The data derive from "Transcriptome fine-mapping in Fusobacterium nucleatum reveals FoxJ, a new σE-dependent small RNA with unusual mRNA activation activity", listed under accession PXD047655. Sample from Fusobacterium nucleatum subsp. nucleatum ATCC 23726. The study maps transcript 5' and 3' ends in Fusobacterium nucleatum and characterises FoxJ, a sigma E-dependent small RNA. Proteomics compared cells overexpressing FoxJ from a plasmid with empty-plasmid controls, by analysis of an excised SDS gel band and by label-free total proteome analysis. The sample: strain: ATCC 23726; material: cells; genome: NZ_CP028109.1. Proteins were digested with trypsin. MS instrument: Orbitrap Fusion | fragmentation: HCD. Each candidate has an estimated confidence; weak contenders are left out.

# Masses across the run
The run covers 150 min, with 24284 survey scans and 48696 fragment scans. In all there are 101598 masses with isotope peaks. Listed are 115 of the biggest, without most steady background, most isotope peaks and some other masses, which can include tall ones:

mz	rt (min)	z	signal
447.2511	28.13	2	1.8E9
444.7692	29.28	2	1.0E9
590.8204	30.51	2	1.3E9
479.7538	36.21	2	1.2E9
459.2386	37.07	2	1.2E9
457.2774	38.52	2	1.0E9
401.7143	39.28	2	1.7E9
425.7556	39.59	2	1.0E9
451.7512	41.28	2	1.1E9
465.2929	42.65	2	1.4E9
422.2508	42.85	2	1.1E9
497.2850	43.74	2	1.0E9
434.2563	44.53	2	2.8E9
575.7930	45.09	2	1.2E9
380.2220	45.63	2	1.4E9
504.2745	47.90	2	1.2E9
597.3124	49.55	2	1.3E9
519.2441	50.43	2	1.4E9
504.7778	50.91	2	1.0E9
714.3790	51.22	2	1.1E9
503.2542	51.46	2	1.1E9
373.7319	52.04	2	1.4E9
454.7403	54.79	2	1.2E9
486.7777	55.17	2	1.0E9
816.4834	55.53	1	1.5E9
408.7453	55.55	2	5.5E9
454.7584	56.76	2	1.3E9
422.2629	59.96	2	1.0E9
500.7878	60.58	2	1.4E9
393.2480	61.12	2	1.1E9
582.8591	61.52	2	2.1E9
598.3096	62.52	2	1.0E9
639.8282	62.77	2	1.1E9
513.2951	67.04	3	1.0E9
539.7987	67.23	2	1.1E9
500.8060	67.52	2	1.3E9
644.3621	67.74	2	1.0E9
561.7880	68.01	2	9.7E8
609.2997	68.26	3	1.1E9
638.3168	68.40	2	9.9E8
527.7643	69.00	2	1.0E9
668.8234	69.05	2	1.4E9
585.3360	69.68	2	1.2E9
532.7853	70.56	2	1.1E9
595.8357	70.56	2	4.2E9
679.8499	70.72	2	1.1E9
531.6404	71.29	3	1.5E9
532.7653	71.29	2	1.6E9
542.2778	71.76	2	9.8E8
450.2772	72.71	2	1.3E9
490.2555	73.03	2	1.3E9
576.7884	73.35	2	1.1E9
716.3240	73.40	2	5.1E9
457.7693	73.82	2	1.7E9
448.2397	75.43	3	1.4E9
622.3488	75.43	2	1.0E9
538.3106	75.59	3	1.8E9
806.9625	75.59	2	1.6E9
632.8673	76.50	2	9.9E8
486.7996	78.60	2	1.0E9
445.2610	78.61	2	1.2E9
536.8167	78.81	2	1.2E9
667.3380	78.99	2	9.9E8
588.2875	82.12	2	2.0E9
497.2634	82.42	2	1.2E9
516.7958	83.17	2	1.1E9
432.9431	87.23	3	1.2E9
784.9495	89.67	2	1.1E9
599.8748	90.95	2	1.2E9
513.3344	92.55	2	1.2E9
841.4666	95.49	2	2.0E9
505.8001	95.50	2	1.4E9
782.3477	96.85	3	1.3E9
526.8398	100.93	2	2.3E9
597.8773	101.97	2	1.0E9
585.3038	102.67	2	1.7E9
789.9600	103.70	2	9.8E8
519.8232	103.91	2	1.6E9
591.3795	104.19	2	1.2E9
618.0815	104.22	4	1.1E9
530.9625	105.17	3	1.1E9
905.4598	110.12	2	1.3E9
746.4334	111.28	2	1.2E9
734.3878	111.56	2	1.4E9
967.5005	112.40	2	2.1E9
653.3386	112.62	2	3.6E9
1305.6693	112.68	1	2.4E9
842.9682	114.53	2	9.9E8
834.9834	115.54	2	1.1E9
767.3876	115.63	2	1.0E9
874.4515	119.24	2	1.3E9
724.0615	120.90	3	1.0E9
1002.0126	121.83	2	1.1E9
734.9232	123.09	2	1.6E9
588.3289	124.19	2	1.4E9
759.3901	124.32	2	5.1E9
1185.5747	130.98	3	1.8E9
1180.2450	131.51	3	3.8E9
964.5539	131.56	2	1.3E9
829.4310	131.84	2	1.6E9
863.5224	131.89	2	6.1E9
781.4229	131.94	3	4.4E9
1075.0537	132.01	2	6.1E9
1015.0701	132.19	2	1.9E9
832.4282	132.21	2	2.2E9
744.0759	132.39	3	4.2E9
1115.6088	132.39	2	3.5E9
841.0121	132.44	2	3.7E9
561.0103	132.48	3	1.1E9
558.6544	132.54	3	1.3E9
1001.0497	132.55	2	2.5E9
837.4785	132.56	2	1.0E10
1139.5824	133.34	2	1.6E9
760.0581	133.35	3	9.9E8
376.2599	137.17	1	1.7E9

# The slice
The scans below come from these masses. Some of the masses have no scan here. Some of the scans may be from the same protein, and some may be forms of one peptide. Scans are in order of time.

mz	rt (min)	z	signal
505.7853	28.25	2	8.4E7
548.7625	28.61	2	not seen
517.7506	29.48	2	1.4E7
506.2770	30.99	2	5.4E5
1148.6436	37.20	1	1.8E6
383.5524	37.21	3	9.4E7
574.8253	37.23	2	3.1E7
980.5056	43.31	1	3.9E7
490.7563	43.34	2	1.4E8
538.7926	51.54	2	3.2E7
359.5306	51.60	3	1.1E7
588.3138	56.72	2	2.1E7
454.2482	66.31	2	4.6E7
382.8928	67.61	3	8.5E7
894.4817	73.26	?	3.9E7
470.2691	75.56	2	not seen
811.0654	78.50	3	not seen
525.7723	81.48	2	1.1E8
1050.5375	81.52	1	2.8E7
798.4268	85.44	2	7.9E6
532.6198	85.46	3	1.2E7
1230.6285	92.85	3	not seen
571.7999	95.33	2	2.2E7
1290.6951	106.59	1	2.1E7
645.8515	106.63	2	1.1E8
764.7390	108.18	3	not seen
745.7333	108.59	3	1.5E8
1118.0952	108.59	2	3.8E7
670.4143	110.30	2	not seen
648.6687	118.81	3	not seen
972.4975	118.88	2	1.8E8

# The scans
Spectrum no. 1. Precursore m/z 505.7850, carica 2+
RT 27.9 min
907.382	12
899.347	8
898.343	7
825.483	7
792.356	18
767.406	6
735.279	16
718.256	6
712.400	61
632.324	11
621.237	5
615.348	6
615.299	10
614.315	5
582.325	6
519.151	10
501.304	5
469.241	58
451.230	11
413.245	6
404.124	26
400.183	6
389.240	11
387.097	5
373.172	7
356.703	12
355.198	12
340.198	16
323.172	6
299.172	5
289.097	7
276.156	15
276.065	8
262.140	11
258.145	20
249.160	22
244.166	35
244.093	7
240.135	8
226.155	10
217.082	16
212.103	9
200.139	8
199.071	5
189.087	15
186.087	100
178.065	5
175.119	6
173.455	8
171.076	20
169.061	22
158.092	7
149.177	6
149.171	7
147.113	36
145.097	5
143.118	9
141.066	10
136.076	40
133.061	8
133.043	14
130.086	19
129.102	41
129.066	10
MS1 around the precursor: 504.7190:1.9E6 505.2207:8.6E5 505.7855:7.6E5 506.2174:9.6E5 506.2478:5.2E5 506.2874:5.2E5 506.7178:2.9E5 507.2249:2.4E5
Candidates:
1. ANLPNKEPK - confident
Matched peaks: 129.102 -> y(1)-H2O; 130.086 -> y(1)-NH3; 147.113 -> y(1); 158.092 -> a(2); 169.061 -> b(2)-NH3; 186.087 -> b(2); 226.155 -> y(2)-H2O; 244.166 -> y(2); 299.172 -> b(3); 340.198 -> int(PNK); 355.198 -> y(3)-H2O; 356.703 -> y(6)++; 413.245 -> y(7)++; 469.241 -> int(PNKE); 501.304 -> y(4); 615.348 -> y(5); 712.400 -> y(6); 767.406 -> b(7); 825.483 -> y(7)
Further peaks fit a co-eluting peptide: TDC(cam)QDIEK, charge 2, m/z 504.72; its peaks: 217.082 -> b(2); 276.156 -> y(2); 389.240 -> y(3); 632.324 -> y(5); 792.356 -> y(6); 907.382 -> y(7)

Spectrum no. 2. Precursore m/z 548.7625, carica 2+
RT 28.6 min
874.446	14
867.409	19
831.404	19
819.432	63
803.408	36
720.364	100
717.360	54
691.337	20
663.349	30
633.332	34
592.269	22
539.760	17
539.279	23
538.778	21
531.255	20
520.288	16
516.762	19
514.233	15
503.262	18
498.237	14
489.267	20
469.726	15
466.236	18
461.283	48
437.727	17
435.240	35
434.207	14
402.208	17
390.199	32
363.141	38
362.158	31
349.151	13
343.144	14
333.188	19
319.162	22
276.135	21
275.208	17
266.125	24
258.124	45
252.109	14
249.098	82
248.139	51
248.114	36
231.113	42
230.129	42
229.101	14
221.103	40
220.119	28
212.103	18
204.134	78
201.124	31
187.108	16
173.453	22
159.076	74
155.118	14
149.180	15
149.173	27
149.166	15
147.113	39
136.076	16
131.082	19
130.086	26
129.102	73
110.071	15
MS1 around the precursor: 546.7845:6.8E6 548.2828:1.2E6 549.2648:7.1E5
Candidates:
1. QHNPMVADGK - confident
Matched peaks: 110.071 -> immonium H; 129.102 -> y(1)-H2O; 130.086 -> y(1)-NH3; 147.113 -> y(1); 187.108 -> y(2)-NH3; 204.134 -> y(2); 248.114 -> b(2)-H2O; 249.098 -> b(2)-NH3; 266.125 -> b(2); 319.162 -> y(3); 343.144 -> int(NPM); 362.158 -> b(3)-H2O; 363.141 -> b(3)-NH3; 390.199 -> y(4); 489.267 -> y(5); 514.233 -> int(PMVAD); 539.760 -> p-H2O++; 717.360 -> y(7); 831.404 -> y(8)

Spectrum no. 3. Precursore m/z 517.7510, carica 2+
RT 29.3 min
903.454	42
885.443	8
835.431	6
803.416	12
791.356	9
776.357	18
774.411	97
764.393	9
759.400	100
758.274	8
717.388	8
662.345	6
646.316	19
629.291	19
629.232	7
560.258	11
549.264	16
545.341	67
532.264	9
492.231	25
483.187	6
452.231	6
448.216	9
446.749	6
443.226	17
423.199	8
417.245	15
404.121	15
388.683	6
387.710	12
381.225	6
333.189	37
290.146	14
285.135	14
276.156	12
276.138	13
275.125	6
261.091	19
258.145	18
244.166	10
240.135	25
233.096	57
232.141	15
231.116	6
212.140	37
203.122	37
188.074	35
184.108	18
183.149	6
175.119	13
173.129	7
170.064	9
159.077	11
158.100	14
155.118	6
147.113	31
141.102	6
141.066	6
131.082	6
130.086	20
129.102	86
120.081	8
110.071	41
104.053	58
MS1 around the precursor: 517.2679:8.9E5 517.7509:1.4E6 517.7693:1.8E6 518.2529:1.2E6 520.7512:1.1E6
Candidates:
1. MEGGDLREK - confident
Matched peaks: 104.053 -> immonium M; 129.102 -> y(1)-H2O; 130.086 -> y(1)-NH3; 147.113 -> y(1); 233.096 -> a(2); 258.145 -> y(2)-H2O; 261.091 -> b(2); 276.156 -> y(2); 387.710 -> y(7)++; 443.226 -> y(8)-H2O++; 452.231 -> y(8)++; 545.341 -> y(4); 717.388 -> y(6); 774.411 -> y(7); 885.443 -> y(8)-H2O; 903.454 -> y(8)

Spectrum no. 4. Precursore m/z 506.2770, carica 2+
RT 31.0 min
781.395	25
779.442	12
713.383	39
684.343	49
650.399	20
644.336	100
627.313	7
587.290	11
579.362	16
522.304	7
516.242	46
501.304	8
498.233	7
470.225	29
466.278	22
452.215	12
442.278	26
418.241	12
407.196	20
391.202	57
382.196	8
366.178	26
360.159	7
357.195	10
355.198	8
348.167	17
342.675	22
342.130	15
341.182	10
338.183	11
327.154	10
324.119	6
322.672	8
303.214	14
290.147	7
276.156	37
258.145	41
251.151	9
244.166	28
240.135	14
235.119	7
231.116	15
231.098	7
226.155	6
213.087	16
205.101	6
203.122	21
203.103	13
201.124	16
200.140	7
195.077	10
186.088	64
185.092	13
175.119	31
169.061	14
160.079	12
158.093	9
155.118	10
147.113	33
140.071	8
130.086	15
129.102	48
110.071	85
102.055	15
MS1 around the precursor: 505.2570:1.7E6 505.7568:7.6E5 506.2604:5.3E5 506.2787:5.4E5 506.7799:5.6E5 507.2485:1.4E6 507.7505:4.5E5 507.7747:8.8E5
Compared with scan 1, this peptide measures about 0.98 Da heavier. Recurring here: scan 1's b(2), y(1), y(2) and y(4). Moved by the same mass, divided by the ion's charge: scan 1's y(6) to 713.383, y(6)++ to 357.195.
Candidates:
1. ANLPN(deam)KEPK - fairly confident
Matched peaks: 102.055 -> immonium E; 129.102 -> y(1)-H2O; 130.086 -> y(1)-NH3; 147.113 -> y(1); 158.093 -> a(2); 169.061 -> b(2)-NH3; 186.088 -> b(2); 226.155 -> y(2)-H2O; 244.166 -> y(2); 355.198 -> y(3)-H2O; 357.195 -> y(6)++; 501.304 -> y(4); 713.383 -> y(6)

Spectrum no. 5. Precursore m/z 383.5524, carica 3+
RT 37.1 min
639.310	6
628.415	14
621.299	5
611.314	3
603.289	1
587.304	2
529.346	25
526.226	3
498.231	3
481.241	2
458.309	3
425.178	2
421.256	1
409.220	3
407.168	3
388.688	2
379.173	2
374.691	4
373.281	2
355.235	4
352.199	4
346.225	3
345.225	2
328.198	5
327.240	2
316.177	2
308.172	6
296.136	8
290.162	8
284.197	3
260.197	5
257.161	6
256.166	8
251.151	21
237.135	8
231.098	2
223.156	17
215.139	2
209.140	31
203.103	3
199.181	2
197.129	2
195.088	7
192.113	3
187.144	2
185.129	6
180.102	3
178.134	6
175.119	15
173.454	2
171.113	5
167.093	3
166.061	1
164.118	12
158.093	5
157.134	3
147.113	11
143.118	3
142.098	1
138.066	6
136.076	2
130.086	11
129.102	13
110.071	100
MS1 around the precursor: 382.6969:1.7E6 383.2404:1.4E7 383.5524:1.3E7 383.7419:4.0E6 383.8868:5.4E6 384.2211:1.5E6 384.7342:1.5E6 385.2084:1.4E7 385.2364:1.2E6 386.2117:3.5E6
Candidates:
1. HLTETGHILK - confident
Matched peaks: 110.071 -> immonium H; 129.102 -> y(1)-H2O; 130.086 -> y(1)-NH3; 147.113 -> y(1); 167.093 -> int(GH-CO); 187.144 -> y(3)++; 195.088 -> int(GH); 197.129 -> int(LT-H2O); 203.103 -> int(TE-CO); 215.139 -> int(LT); 223.156 -> a(2); 231.098 -> int(TE); 251.151 -> b(2); 260.197 -> y(2); 296.136 -> int(TGH); 352.199 -> b(3); 373.281 -> y(3); 388.688 -> b(7)++; 409.220 -> int(TGHI); 425.178 -> int(ETGH); 481.241 -> b(4); 611.314 -> a(6); 621.299 -> b(6)-H2O; 639.310 -> b(6)
Further peaks fit a co-eluting peptide: HVALAVR, charge 2, m/z 383.24; its peaks: 175.119 -> y(1); 237.135 -> b(2); 308.172 -> b(3); 345.225 -> y(3); 421.256 -> b(4); 458.309 -> y(4); 529.346 -> y(5); 628.415 -> y(6)

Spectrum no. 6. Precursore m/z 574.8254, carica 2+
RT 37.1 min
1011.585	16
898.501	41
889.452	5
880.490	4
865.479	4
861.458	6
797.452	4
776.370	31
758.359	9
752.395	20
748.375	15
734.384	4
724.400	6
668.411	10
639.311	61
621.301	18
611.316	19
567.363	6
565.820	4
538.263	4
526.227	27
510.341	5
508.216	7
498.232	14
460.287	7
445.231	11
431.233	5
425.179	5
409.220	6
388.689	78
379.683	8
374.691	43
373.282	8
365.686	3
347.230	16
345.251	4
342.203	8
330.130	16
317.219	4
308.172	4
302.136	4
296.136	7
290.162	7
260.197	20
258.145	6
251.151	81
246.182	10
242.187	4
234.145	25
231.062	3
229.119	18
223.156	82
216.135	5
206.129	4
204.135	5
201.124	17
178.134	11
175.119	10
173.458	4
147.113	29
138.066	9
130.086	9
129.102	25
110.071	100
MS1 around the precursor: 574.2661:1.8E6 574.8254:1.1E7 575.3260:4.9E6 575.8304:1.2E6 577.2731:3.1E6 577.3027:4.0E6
The same neutral mass as scan 5, at another charge and at about the same time. The peaks in common include that scan's b(2), b(6), b(7)++, y(1), y(2) and y(3).
Candidates:
1. HLTETGHILK - confident
Matched peaks: 110.071 -> immonium H; 129.102 -> y(1)-H2O; 130.086 -> y(1)-NH3; 147.113 -> y(1); 223.156 -> a(2); 242.187 -> y(2)-H2O; 251.151 -> b(2); 260.197 -> y(2); 296.136 -> int(TGH); 308.172 -> int(GHI); 373.282 -> y(3); 379.683 -> b(7)-H2O++; 388.689 -> b(7)++; 409.220 -> int(TGHI); 425.179 -> int(ETGH); 445.231 -> b(8)++; 510.341 -> y(4); 565.820 -> p-H2O++; 567.363 -> y(5); 611.316 -> a(6); 621.301 -> b(6)-H2O; 639.311 -> b(6); 668.411 -> y(6); 748.375 -> a(7); 758.359 -> b(7)-H2O; 776.370 -> b(7); 797.452 -> y(7); 861.458 -> a(8); 880.490 -> y(8)-H2O; 889.452 -> b(8); 898.501 -> y(8); 1011.585 -> y(9)

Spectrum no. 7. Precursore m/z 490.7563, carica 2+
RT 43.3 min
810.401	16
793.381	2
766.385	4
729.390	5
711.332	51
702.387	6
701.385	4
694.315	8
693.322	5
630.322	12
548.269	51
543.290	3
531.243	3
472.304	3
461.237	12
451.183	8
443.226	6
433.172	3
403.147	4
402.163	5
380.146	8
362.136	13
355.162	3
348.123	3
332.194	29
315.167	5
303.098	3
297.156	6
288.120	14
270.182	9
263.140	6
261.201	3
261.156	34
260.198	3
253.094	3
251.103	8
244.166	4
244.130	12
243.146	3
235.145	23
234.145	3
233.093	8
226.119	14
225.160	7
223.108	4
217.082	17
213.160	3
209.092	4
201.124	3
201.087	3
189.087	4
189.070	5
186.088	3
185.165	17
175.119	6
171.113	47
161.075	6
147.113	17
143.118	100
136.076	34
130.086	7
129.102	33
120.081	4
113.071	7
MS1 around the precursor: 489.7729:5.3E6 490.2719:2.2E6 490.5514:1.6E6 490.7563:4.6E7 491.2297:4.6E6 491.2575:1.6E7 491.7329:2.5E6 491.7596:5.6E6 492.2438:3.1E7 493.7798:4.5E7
Candidates:
1. GLVYSEANK - confident
Matched peaks: 129.102 -> y(1)-H2O; 130.086 -> y(1)-NH3; 136.076 -> immonium Y; 143.118 -> a(2); 147.113 -> y(1); 171.113 -> b(2); 185.165 -> int(LV-CO); 186.088 -> int(AN); 189.087 -> int(SE-CO); 201.087 -> int(EA); 213.160 -> int(LV); 217.082 -> int(SE); 223.108 -> int(YS-CO); 233.093 -> int(YS-H2O); 235.145 -> int(VY-CO); 243.146 -> y(2)-H2O; 244.130 -> y(2)-NH3; 251.103 -> int(YS); 261.156 -> y(2); 263.140 -> int(VY); 270.182 -> b(3); 288.120 -> int(SEA); 315.167 -> y(3)-NH3; 332.194 -> y(3); 362.136 -> int(YSE-H2O); 380.146 -> int(YSE); 402.163 -> int(SEAN); 443.226 -> y(4)-H2O; 451.183 -> int(YSEA); 461.237 -> y(4); 531.243 -> y(5)-NH3; 548.269 -> y(5); 693.322 -> y(6)-H2O; 711.332 -> y(6); 793.381 -> y(7)-NH3; 810.401 -> y(7)

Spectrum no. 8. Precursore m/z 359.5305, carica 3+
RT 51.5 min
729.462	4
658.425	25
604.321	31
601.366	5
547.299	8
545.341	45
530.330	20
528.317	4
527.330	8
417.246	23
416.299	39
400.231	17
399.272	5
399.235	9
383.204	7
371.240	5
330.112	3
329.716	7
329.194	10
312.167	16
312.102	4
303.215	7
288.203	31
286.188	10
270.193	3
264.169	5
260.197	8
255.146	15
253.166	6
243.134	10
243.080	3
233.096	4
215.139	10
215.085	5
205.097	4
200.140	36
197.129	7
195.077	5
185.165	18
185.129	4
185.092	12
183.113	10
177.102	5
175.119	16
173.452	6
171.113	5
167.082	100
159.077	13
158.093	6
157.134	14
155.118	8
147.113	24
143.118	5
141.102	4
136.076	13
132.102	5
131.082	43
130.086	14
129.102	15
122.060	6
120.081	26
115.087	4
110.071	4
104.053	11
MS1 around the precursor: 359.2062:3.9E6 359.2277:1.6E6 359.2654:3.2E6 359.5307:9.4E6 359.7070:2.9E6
Candidates:
1. EMSALEIRK - confident
Matched peaks: 104.053 -> immonium M; 129.102 -> y(1)-H2O; 130.086 -> y(1)-NH3; 147.113 -> y(1); 200.140 -> y(3)-NH3++; 233.096 -> a(2); 243.080 -> b(2)-H2O; 264.169 -> y(4)-H2O++; 286.188 -> y(2)-NH3; 303.215 -> y(2); 329.716 -> y(5)++; 330.112 -> b(3)-H2O; 399.235 -> int(EIR); 399.272 -> y(3)-NH3; 416.299 -> y(3); 527.330 -> y(4)-H2O; 528.317 -> y(4)-NH3; 545.341 -> y(4); 658.425 -> y(5); 729.462 -> y(6)
Further peaks fit a co-eluting peptide: IGFAGPR, charge 2, m/z 359.21; its peaks: 171.113 -> b(2); 175.119 -> y(1); 329.194 -> y(3); 400.231 -> y(4); 547.299 -> y(5); 604.321 -> y(6)

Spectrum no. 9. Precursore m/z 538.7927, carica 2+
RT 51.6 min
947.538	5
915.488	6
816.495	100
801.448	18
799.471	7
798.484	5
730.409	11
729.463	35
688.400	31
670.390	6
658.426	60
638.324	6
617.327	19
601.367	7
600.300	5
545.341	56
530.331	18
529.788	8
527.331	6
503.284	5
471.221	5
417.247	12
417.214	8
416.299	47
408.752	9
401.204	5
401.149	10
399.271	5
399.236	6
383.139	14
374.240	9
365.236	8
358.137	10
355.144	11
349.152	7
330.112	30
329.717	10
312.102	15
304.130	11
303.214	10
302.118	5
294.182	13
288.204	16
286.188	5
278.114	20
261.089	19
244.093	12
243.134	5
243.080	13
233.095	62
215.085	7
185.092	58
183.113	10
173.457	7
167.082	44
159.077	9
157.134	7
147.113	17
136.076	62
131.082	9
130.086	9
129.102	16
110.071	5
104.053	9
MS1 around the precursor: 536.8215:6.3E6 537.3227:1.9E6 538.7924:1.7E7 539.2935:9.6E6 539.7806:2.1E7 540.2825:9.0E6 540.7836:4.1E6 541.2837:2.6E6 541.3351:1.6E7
Same neutral mass as scan 8, at another charge and at about the same time. The peaks in common include scan 8's y(1), y(2), y(3), y(4), y(5), y(5)++ and y(6).
Candidates:
1. EMSALEIRK - confident
Matched peaks: 104.053 -> immonium M; 129.102 -> y(1)-H2O; 130.086 -> y(1)-NH3; 131.082 -> int(SA-CO); 147.113 -> y(1); 159.077 -> int(SA); 233.095 -> a(2); 243.080 -> b(2)-H2O; 243.134 -> int(LE); 261.089 -> b(2); 286.188 -> y(2)-NH3; 303.214 -> y(2); 329.717 -> y(5)++; 330.112 -> b(3)-H2O; 365.236 -> y(6)++; 399.236 -> int(EIR); 399.271 -> y(3)-NH3; 401.149 -> b(4)-H2O; 401.204 -> int(SALE); 408.752 -> y(7)++; 416.299 -> y(3); 527.331 -> y(4)-H2O; 529.788 -> p-H2O++; 545.341 -> y(4); 658.426 -> y(5); 729.463 -> y(6); 798.484 -> y(7)-H2O; 799.471 -> y(7)-NH3; 816.495 -> y(7); 947.538 -> y(8)
Further peaks fit a co-eluting peptide: YNALNENIK, charge 2, m/z 539.78; its peaks: 278.114 -> b(2); 349.152 -> b(3); 374.240 -> y(3); 503.284 -> y(4); 617.327 -> y(5); 730.409 -> y(6); 801.448 -> y(7); 915.488 -> y(8)

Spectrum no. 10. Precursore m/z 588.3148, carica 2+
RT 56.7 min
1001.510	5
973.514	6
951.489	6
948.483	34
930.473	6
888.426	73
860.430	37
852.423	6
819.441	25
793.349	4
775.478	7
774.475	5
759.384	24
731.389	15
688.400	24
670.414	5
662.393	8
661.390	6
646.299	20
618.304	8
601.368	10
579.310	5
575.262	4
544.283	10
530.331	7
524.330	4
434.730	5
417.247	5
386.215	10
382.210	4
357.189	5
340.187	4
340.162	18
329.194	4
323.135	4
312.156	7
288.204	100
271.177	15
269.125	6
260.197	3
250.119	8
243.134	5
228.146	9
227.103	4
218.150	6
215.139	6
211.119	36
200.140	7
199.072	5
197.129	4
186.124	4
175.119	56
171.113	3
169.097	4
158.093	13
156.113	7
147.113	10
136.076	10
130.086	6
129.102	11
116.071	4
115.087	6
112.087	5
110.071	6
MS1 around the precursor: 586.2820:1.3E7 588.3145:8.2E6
Candidates:
1. AREMSALEIR - confident
Matched peaks: 112.087 -> immonium R-NH3; 158.093 -> y(1)-NH3; 175.119 -> y(1); 211.119 -> b(2)-NH3; 215.139 -> int(LE-CO); 228.146 -> b(2); 243.134 -> int(LE); 271.177 -> y(2)-NH3; 288.204 -> y(2); 329.194 -> a(3); 340.162 -> b(3)-NH3; 357.189 -> b(3); 417.247 -> y(3); 530.331 -> y(4); 544.283 -> y(9)-NH3++; 575.262 -> b(5); 579.310 -> p-H2O++; 601.368 -> y(5); 618.304 -> a(6); 646.299 -> b(6); 688.400 -> y(6); 731.389 -> a(7); 759.384 -> b(7); 819.441 -> y(7); 860.430 -> a(8); 888.426 -> b(8); 930.473 -> y(8)-H2O; 948.483 -> y(8); 973.514 -> a(9); 1001.510 -> b(9)

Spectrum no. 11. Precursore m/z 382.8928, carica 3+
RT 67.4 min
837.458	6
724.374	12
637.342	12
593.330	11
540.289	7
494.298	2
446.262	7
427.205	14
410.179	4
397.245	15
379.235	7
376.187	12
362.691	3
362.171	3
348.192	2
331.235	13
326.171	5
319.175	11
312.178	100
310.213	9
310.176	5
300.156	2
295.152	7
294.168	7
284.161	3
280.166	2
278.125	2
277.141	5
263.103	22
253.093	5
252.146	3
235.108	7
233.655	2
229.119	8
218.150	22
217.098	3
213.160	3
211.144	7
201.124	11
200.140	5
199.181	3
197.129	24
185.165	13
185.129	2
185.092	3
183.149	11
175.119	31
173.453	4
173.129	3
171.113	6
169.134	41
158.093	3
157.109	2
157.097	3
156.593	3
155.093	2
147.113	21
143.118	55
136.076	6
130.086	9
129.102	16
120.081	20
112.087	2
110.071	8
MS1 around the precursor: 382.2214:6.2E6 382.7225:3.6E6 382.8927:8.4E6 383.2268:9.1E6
Candidates:
1. LPVISPIDHR - tentative
2. IPVISPIDHR - tentative
Matched peaks (top candidate): 110.071 -> immonium H; 112.087 -> immonium R-NH3; 156.593 -> y(2)++; 157.109 -> y(1)-H2O; 158.093 -> y(1)-NH3; 175.119 -> y(1); 183.149 -> a(2); 211.144 -> b(2); 294.168 -> y(2)-H2O; 295.152 -> y(2)-NH3; 310.213 -> b(3); 312.178 -> y(2); 319.175 -> y(5)++; 326.171 -> int(PID); 362.691 -> y(6)++; 397.245 -> int(PVIS); 410.179 -> y(3)-NH3; 427.205 -> y(3); 494.298 -> int(PVISP); 540.289 -> y(4); 637.342 -> y(5); 724.374 -> y(6); 837.458 -> y(7)

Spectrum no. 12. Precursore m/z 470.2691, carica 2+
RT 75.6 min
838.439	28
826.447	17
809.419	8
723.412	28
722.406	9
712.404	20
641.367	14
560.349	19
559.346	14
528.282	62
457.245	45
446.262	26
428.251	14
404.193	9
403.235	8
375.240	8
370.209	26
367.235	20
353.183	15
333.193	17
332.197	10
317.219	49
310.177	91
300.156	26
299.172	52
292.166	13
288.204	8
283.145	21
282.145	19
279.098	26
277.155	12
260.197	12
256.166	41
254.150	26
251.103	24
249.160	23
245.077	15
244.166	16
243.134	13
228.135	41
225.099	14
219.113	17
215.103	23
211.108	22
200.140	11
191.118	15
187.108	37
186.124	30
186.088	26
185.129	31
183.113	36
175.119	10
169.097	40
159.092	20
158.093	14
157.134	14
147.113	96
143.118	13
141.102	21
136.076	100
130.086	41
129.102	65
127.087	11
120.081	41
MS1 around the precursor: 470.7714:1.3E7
Candidates:
1. INAIAFYK - leaning
2. LNAIAFYK - doubtful
Matched peaks (top candidate): 120.081 -> immonium F; 129.102 -> y(1)-H2O; 130.086 -> y(1)-NH3; 136.076 -> immonium Y; 147.113 -> y(1); 157.134 -> int(AI-CO); 158.093 -> int(NA-CO); 185.129 -> int(AI); 186.088 -> int(NA); 191.118 -> int(AF-CO); 200.140 -> a(2); 211.108 -> b(2)-NH3; 219.113 -> int(AF); 228.135 -> b(2); 256.166 -> int(AIA); 282.145 -> b(3)-NH3; 292.166 -> y(2)-H2O; 299.172 -> b(3); 310.177 -> y(2); 332.197 -> int(IAF); 370.209 -> int(NAIA); 403.235 -> int(AIAF); 457.245 -> y(3); 528.282 -> y(4); 641.367 -> y(5); 712.404 -> y(6); 809.419 -> y(7)-NH3; 826.447 -> y(7)
Further peaks fit a co-eluting peptide: VDYLEGLK, charge 2, m/z 468.76; its peaks: 215.103 -> b(2); 260.197 -> y(2); 317.219 -> y(3); 446.262 -> y(4); 559.346 -> y(5); 722.406 -> y(6)

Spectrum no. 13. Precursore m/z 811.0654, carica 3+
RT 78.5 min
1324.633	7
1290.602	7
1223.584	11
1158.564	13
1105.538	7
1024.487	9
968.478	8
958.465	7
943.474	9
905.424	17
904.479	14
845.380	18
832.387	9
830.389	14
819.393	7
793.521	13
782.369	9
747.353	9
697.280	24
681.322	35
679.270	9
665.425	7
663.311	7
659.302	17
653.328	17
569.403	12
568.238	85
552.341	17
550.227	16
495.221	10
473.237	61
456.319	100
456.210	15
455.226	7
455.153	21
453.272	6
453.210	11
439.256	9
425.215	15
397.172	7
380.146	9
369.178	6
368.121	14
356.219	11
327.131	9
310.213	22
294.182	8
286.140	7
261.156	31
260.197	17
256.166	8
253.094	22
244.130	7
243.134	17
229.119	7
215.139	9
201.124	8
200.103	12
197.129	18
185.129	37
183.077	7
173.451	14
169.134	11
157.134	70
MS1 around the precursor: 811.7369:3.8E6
Candidates:
1. AIAQGDLVAMHTHQIWGEPDNK - confident
Matched peaks: 157.134 -> a(2); 185.129 -> b(2); 244.130 -> y(2)-NH3; 256.166 -> b(3); 261.156 -> y(2); 286.140 -> int(GDL); 327.131 -> int(PDN); 455.226 -> y(4)-H2O; 456.210 -> y(4)-NH3; 473.237 -> y(4); 659.302 -> y(6); 832.387 -> y(14)++; 845.380 -> y(7); 958.465 -> y(8); 1024.487 -> y(18)++; 1223.584 -> y(10); 1324.633 -> y(11)

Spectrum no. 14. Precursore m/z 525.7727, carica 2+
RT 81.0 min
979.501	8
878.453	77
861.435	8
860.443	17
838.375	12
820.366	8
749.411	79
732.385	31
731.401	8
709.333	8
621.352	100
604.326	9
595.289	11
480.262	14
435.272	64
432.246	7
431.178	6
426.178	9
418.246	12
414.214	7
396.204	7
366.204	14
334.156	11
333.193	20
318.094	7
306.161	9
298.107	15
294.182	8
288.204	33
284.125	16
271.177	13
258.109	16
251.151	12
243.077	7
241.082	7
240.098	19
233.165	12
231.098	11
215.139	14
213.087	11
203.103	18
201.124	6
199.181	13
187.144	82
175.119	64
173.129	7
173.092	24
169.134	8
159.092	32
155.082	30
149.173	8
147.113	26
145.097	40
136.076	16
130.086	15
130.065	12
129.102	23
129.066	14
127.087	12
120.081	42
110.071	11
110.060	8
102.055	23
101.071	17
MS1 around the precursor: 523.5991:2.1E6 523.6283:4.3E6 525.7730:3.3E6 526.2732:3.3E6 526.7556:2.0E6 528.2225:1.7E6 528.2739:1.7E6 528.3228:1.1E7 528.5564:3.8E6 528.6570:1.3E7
Candidates:
1. ATEQWFIR - confident
Matched peaks: 101.071 -> immonium Q; 102.055 -> immonium E; 120.081 -> immonium F; 145.097 -> a(2); 155.082 -> b(2)-H2O; 159.092 -> immonium W; 173.092 -> b(2); 175.119 -> y(1); 203.103 -> int(TE-CO); 213.087 -> int(TE-H2O); 231.098 -> int(TE); 240.098 -> int(EQ-H2O); 258.109 -> int(EQ); 271.177 -> y(2)-NH3; 284.125 -> b(3)-H2O; 288.204 -> y(2); 306.161 -> int(WF-CO); 334.156 -> int(WF); 418.246 -> y(3)-NH3; 435.272 -> y(3); 604.326 -> y(4)-NH3; 621.352 -> y(4); 732.385 -> y(5)-NH3; 749.411 -> y(5); 860.443 -> y(6)-H2O; 861.435 -> y(6)-NH3; 878.453 -> y(6); 979.501 -> y(7)

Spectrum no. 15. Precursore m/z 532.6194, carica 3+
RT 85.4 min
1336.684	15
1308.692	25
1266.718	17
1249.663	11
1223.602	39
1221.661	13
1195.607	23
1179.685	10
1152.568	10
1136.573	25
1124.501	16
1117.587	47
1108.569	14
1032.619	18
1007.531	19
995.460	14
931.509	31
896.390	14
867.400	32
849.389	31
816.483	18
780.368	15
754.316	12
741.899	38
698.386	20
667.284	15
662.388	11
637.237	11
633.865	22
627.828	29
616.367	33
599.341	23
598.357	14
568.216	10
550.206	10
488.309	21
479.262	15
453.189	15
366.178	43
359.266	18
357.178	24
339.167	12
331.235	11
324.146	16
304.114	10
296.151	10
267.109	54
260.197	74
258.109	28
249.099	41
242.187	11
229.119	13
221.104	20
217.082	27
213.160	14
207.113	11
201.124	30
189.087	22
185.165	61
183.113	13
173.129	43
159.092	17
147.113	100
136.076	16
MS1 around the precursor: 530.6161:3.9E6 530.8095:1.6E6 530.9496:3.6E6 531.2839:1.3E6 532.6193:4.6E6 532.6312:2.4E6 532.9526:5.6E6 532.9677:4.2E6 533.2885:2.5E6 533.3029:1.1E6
Candidates:
1. IVEHWDSIQEVIK - confident
Matched peaks: 147.113 -> y(1); 159.092 -> immonium W; 185.165 -> a(2); 213.160 -> b(2); 242.187 -> y(2)-H2O; 260.197 -> y(2); 339.167 -> int(QEV-H2O); 357.178 -> int(QEV); 359.266 -> y(3); 366.178 -> int(VEH); 453.189 -> int(EHW); 479.262 -> b(4); 488.309 -> y(4); 568.216 -> int(EHWD); 598.357 -> y(5)-H2O; 599.341 -> y(5)-NH3; 616.367 -> y(5); 627.828 -> y(10)++; 780.368 -> b(6); 816.483 -> y(7); 849.389 -> b(7)-H2O; 867.400 -> b(7); 931.509 -> y(8); 1117.587 -> y(9)

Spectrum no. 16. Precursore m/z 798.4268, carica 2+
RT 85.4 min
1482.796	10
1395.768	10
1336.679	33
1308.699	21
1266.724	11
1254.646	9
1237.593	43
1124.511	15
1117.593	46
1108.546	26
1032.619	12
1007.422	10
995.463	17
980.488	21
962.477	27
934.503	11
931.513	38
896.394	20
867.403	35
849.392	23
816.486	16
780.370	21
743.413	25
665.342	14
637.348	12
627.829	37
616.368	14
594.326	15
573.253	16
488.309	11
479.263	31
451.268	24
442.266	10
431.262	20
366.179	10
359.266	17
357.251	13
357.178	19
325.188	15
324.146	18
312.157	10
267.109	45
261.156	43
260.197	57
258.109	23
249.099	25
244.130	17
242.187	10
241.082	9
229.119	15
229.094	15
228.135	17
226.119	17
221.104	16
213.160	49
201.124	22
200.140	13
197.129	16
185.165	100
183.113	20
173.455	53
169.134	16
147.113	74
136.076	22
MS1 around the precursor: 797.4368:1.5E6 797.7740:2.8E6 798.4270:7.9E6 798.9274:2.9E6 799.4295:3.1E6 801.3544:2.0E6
The same neutral mass as scan 15, at another charge and at about the same time. Recurring here: scan 15's y(2), y(3), y(4), y(5), y(7), y(8), y(9) and y(10)++.
Candidates:
1. IVEHWDSIQEVIK - confident
Matched peaks: 147.113 -> y(1); 183.113 -> int(SI-H2O); 185.165 -> a(2); 201.124 -> int(SI); 213.160 -> b(2); 229.119 -> int(VE); 242.187 -> y(2)-H2O; 249.099 -> int(EH-H2O); 258.109 -> int(QE); 260.197 -> y(2); 267.109 -> int(EH); 324.146 -> int(HW); 357.178 -> int(QEV); 359.266 -> y(3); 366.179 -> int(VEH); 451.268 -> a(4); 479.263 -> b(4); 488.309 -> y(4); 616.368 -> y(5); 627.829 -> y(10)++; 637.348 -> a(5); 665.342 -> b(5); 780.370 -> b(6); 816.486 -> y(7); 849.392 -> b(7)-H2O; 867.403 -> b(7); 931.513 -> y(8); 962.477 -> b(8)-H2O; 980.488 -> b(8); 1108.546 -> b(9); 1117.593 -> y(9); 1237.593 -> b(10); 1254.646 -> y(10)

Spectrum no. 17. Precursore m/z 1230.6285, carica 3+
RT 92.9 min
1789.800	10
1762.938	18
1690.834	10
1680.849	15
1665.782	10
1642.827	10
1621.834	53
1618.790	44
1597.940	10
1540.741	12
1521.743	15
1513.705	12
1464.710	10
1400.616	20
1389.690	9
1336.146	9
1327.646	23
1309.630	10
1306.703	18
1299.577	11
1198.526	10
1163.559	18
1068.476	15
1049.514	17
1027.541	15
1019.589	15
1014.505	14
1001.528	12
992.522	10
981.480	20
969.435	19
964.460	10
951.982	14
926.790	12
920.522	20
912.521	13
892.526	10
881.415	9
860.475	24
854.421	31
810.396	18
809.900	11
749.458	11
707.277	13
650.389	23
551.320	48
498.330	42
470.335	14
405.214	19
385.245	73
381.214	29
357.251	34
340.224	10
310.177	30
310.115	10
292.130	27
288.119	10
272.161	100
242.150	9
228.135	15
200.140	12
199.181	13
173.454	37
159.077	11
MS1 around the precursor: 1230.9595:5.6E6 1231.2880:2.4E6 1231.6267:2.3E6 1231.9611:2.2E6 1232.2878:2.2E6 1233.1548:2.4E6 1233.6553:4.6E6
Candidates:
1. TGLIILGDHVTADAGTGAVHTAPGHGQDDYVVGLAYK - confident
Matched peaks: 159.077 -> b(2); 228.135 -> int(GAV); 242.150 -> int(GLA); 272.161 -> b(3); 288.119 -> int(TAD); 310.115 -> int(GDH); 310.177 -> y(2); 357.251 -> a(4); 381.214 -> y(3); 385.245 -> b(4); 405.214 -> int(GLAY); 470.335 -> a(5); 498.330 -> b(5); 551.320 -> y(5); 650.389 -> y(6); 749.458 -> y(7); 809.900 -> y(15)++; 810.396 -> y(15)++ 13C; 892.526 -> a(9); 912.521 -> y(8); 920.522 -> b(9); 1019.589 -> b(10); 1027.541 -> y(9); 1049.514 -> y(20)++; 1306.703 -> b(13); 1327.646 -> y(12); 1336.146 -> y(27)++; 1389.690 -> b(29)++; 1464.710 -> y(13); 1521.743 -> y(14); 1618.790 -> y(15); 1762.938 -> b(19)

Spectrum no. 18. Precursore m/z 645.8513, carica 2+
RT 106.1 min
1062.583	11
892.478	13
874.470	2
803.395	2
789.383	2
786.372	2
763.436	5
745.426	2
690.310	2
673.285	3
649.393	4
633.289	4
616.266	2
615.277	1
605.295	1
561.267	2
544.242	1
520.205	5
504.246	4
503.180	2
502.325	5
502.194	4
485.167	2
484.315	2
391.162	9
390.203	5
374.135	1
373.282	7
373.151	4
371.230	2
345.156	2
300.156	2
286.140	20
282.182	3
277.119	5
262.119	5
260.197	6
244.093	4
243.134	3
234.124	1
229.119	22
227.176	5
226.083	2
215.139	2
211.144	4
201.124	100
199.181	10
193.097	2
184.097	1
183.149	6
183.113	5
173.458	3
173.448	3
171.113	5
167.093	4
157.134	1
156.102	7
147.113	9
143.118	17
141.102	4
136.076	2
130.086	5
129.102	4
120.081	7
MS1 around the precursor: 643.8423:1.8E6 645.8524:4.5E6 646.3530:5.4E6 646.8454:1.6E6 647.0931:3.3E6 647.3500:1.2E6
Candidates:
1. DIGIENFELIK - confident
Matched peaks: 120.081 -> immonium F; 129.102 -> y(1)-H2O; 130.086 -> y(1)-NH3; 143.118 -> int(IG-CO); 147.113 -> y(1); 171.113 -> int(IG); 199.181 -> int(LI-CO); 201.124 -> a(2); 215.139 -> int(IE-CO); 226.083 -> int(EN-H2O); 227.176 -> int(LI); 229.119 -> b(2); 234.124 -> int(NF-CO); 243.134 -> int(IE); 244.093 -> int(EN); 260.197 -> y(2); 262.119 -> int(NF); 277.119 -> int(FE); 286.140 -> b(3); 300.156 -> int(GIE); 373.151 -> int(ENF-H2O); 373.282 -> y(3); 390.203 -> int(FEL); 391.162 -> int(ENF); 484.315 -> y(4)-H2O; 502.325 -> y(4); 504.246 -> int(IENF); 520.205 -> int(ENFE); 649.393 -> y(5); 745.426 -> y(6)-H2O; 763.436 -> y(6); 789.383 -> b(7); 874.470 -> y(7)-H2O; 892.478 -> y(7); 1062.583 -> y(9)

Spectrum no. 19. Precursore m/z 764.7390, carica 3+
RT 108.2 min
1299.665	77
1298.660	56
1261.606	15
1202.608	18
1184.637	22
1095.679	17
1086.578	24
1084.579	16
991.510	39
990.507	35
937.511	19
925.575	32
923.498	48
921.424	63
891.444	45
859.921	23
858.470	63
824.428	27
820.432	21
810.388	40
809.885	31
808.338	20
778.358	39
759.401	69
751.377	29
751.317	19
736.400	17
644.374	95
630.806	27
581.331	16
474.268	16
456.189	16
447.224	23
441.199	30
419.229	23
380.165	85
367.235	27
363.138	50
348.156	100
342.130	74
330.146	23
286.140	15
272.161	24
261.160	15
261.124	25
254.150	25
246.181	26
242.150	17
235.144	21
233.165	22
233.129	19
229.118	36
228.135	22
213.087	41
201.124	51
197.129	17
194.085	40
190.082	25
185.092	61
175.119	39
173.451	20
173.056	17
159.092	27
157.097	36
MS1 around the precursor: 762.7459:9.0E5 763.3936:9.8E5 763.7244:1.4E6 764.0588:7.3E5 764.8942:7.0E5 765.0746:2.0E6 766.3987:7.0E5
Candidates:
1. SPYVPGWDTH(cam)GLPIELQVVK - doubtful
Matched peaks: 157.097 -> a(2); 159.092 -> immonium W; 185.092 -> b(2); 246.181 -> y(2); 330.146 -> b(3)-H2O; 348.156 -> b(3); 419.229 -> a(4); 447.224 -> b(4); 923.498 -> y(16)++; 925.575 -> y(8); 1095.679 -> y(10)

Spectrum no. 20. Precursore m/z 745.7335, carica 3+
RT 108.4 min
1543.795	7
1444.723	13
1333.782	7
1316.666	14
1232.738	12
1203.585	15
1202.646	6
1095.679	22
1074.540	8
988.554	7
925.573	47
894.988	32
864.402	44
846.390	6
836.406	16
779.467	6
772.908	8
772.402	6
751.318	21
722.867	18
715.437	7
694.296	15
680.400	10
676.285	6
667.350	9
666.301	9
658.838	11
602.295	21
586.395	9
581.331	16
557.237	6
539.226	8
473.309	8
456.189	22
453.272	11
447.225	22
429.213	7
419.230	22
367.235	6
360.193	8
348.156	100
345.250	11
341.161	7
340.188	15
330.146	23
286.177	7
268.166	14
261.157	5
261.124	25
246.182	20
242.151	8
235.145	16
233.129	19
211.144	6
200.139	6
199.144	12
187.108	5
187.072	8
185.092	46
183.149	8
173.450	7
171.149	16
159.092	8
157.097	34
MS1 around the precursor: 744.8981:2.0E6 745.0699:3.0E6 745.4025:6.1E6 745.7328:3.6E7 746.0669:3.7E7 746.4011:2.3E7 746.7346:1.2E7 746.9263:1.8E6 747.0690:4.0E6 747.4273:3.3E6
Candidates:
1. SPYVPGWDTHGLPIELQVVK - confident
Matched peaks: 157.097 -> a(2); 159.092 -> immonium W; 171.149 -> int(VV-CO); 183.149 -> int(LP-CO); 185.092 -> b(2); 199.144 -> int(VV); 211.144 -> int(LP); 233.129 -> int(PY-CO); 242.151 -> int(LQ); 246.182 -> y(2); 261.124 -> int(PY); 268.166 -> int(GLP); 330.146 -> b(3)-H2O; 340.188 -> int(PIE); 341.161 -> int(PGW); 345.250 -> y(3); 348.156 -> b(3); 360.193 -> int(PYV); 419.230 -> a(4); 429.213 -> b(4)-H2O; 447.225 -> b(4); 453.272 -> int(LPIE); 456.189 -> int(PGWD); 473.309 -> y(4); 557.237 -> int(PGWDT); 581.331 -> int(PIELQ); 586.395 -> y(5); 680.400 -> int(PIELQV); 694.296 -> int(PGWDTH); 715.437 -> y(6); 894.988 -> y(16)++; 925.573 -> y(8); 1095.679 -> y(10); 1232.738 -> y(11); 1333.782 -> y(12)

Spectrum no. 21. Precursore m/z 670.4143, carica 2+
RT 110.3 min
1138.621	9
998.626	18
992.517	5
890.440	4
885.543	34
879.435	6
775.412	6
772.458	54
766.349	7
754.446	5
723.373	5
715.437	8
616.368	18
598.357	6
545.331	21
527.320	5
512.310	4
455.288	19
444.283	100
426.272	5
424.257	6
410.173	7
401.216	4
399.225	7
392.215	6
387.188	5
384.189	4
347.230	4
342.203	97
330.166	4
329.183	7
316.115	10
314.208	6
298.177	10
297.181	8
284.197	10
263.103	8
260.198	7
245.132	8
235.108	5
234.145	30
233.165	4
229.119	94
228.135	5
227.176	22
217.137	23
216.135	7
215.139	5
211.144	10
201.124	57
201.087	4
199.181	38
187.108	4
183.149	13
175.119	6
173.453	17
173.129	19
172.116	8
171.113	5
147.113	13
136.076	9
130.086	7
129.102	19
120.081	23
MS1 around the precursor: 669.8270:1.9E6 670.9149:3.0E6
Candidates:
1. DLIILGVATPISK - confident
Matched peaks: 129.102 -> y(1)-H2O; 130.086 -> y(1)-NH3; 147.113 -> y(1); 171.113 -> int(LG); 183.149 -> int(PI-CO); 199.181 -> int(LI-CO); 201.124 -> a(2); 211.144 -> int(PI); 216.135 -> y(2)-H2O; 227.176 -> int(LI); 228.135 -> int(GVA); 229.119 -> b(2); 234.145 -> y(2); 284.197 -> int(ILG); 298.177 -> int(PIS); 314.208 -> a(3); 329.183 -> int(GVAT); 342.203 -> b(3); 347.230 -> y(3); 399.225 -> int(TPIS); 426.272 -> y(4)-H2O; 444.283 -> y(4); 455.288 -> b(4); 527.320 -> y(5)-H2O; 545.331 -> y(5); 598.357 -> y(6)-H2O; 616.368 -> y(6); 715.437 -> y(7); 754.446 -> y(8)-H2O; 772.458 -> y(8); 885.543 -> y(9); 998.626 -> y(10)

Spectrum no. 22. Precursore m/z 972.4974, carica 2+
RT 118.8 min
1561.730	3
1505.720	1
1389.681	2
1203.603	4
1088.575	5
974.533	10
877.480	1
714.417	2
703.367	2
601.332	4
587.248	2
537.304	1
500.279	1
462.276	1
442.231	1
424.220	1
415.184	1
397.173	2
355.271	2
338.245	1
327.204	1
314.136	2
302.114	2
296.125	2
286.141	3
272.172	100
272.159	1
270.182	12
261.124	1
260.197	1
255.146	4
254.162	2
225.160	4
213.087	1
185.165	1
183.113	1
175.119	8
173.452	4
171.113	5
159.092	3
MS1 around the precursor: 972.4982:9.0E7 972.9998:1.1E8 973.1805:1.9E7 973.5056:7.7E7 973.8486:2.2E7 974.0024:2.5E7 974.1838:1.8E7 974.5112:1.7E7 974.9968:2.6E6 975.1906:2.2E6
Candidates:
1. LGVLGDWDNPYLTLDPR - confident
Matched peaks: 159.092 -> immonium W; 171.113 -> b(2); 175.119 -> y(1); 213.087 -> int(DP); 254.162 -> y(2)-H2O; 255.146 -> y(2)-NH3; 261.124 -> int(PY); 270.182 -> b(3); 272.172 -> y(2); 286.141 -> int(LGD); 302.114 -> int(DW); 327.204 -> int(GVLG); 500.279 -> y(4); 537.304 -> b(6)-H2O; 601.332 -> y(5); 703.367 -> int(PYLTLD); 714.417 -> y(6); 877.480 -> y(7); 974.533 -> y(8); 1088.575 -> y(9); 1203.603 -> y(10); 1389.681 -> y(11); 1561.730 -> y(13)

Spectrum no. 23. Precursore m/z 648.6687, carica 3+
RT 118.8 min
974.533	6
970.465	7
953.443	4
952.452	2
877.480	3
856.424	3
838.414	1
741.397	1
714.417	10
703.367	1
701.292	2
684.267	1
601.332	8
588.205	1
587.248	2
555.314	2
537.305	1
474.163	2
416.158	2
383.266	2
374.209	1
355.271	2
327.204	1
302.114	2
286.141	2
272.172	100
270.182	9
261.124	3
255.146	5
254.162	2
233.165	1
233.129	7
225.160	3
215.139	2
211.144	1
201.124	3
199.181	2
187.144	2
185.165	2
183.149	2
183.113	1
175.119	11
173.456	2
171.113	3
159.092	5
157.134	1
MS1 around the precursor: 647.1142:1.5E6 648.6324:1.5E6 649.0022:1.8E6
The same neutral mass as scan 22, at another charge and at about the same time. Recurring here: that scan's b(2), b(3), y(1), y(2), y(5), y(6), y(7) and y(8).
Candidates:
1. LGVLGDWDNPYLTLDPR - confident
Matched peaks: 159.092 -> immonium W; 171.113 -> b(2); 175.119 -> y(1); 187.144 -> int(LT-CO); 215.139 -> int(LT); 233.129 -> int(PY-CO); 254.162 -> y(2)-H2O; 255.146 -> y(2)-NH3; 261.124 -> int(PY); 270.182 -> b(3); 272.172 -> y(2); 286.141 -> int(LGD); 302.114 -> int(DW); 327.204 -> int(GVLG); 355.271 -> a(4); 374.209 -> int(PYL); 383.266 -> b(4); 416.158 -> int(WDN); 474.163 -> int(GDWD); 537.305 -> b(6)-H2O; 555.314 -> b(6); 601.332 -> y(5); 703.367 -> int(PYLTLD); 714.417 -> y(6); 741.397 -> b(7); 838.414 -> b(8)-H2O; 856.424 -> b(8); 877.480 -> y(7); 952.452 -> b(9)-H2O; 953.443 -> b(9)-NH3; 970.465 -> b(9); 974.533 -> y(8)

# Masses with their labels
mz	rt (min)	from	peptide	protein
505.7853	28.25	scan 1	ANLPNKEPK	ileS
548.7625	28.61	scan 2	QHNPMVADGK	SnoaL-like polyketide cyclase (D5RBF0)
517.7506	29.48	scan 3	MEGGDLREK	ileS
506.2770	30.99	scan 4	ANLPN(deam)KEPK	ileS
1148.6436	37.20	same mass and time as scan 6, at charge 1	HLTETGHILK	ileS
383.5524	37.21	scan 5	HLTETGHILK	ileS
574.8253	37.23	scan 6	HLTETGHILK	ileS
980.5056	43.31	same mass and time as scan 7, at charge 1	GLVYSEANK	ileS
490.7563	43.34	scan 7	GLVYSEANK	ileS
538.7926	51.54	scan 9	EMSALEIRK	ileS
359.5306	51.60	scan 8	EMSALEIRK	ileS
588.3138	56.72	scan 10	AREMSALEIR	ileS
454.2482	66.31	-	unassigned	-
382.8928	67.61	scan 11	LPVISPIDHR (I or L uncertain)	ileS
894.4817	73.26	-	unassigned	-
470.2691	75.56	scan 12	INAIAFYK (I or L uncertain)	SnoaL-like polyketide cyclase (D5RBF0)
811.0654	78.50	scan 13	AIAQGDLVAMHTHQIWGEPDNK	SnoaL-like polyketide cyclase (D5RBF0)
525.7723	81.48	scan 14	ATEQWFIR	ileS
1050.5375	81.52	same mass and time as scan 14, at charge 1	ATEQWFIR	ileS
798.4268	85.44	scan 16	IVEHWDSIQEVIK	SnoaL-like polyketide cyclase (D5RBF0)
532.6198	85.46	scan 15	IVEHWDSIQEVIK	SnoaL-like polyketide cyclase (D5RBF0)
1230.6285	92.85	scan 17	TGLIILGDHVTADAGTGAVHTAPGHGQDDYVVGLAYK	ileS
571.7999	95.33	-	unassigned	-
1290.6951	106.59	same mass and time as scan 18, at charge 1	DIGIENFELIK	ileS
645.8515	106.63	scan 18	DIGIENFELIK	ileS
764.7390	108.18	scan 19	SPYVPGWDTH(cam)GLPIELQVVK (only a guess)	ileS, if the peptide is right
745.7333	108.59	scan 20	SPYVPGWDTHGLPIELQVVK	ileS
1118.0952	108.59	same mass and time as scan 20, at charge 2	SPYVPGWDTHGLPIELQVVK	ileS
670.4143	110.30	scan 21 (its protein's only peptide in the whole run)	DLIILGVATPISK	tlpA (rests on one peptide)
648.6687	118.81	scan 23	LGVLGDWDNPYLTLDPR	ileS
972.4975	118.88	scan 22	LGVLGDWDNPYLTLDPR	ileS

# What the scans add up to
- Scans 1, 3, 4, 5, 6, 7, 8, 9, 10, 11, 14, 17, 18, 20, 22 and 23: 12 peptides of Isoleucine--tRNA ligase (ileS, Q8RH47). These scans cover residues 21-29, 91-110, 117-127, 147-163, 282-292, 312-358, 371-379, 384-393 and 415-431 of its 933 residues. Scan 19 may belong here too.
- Scans 2, 12, 13, 15 and 16: 4 peptides of SnoaL-like polyketide cyclase (HMPREF0397_0535, D5RBF0). These scans cover residues 10-17, 38-47, 71-92 and 108-120 of its 129 residues.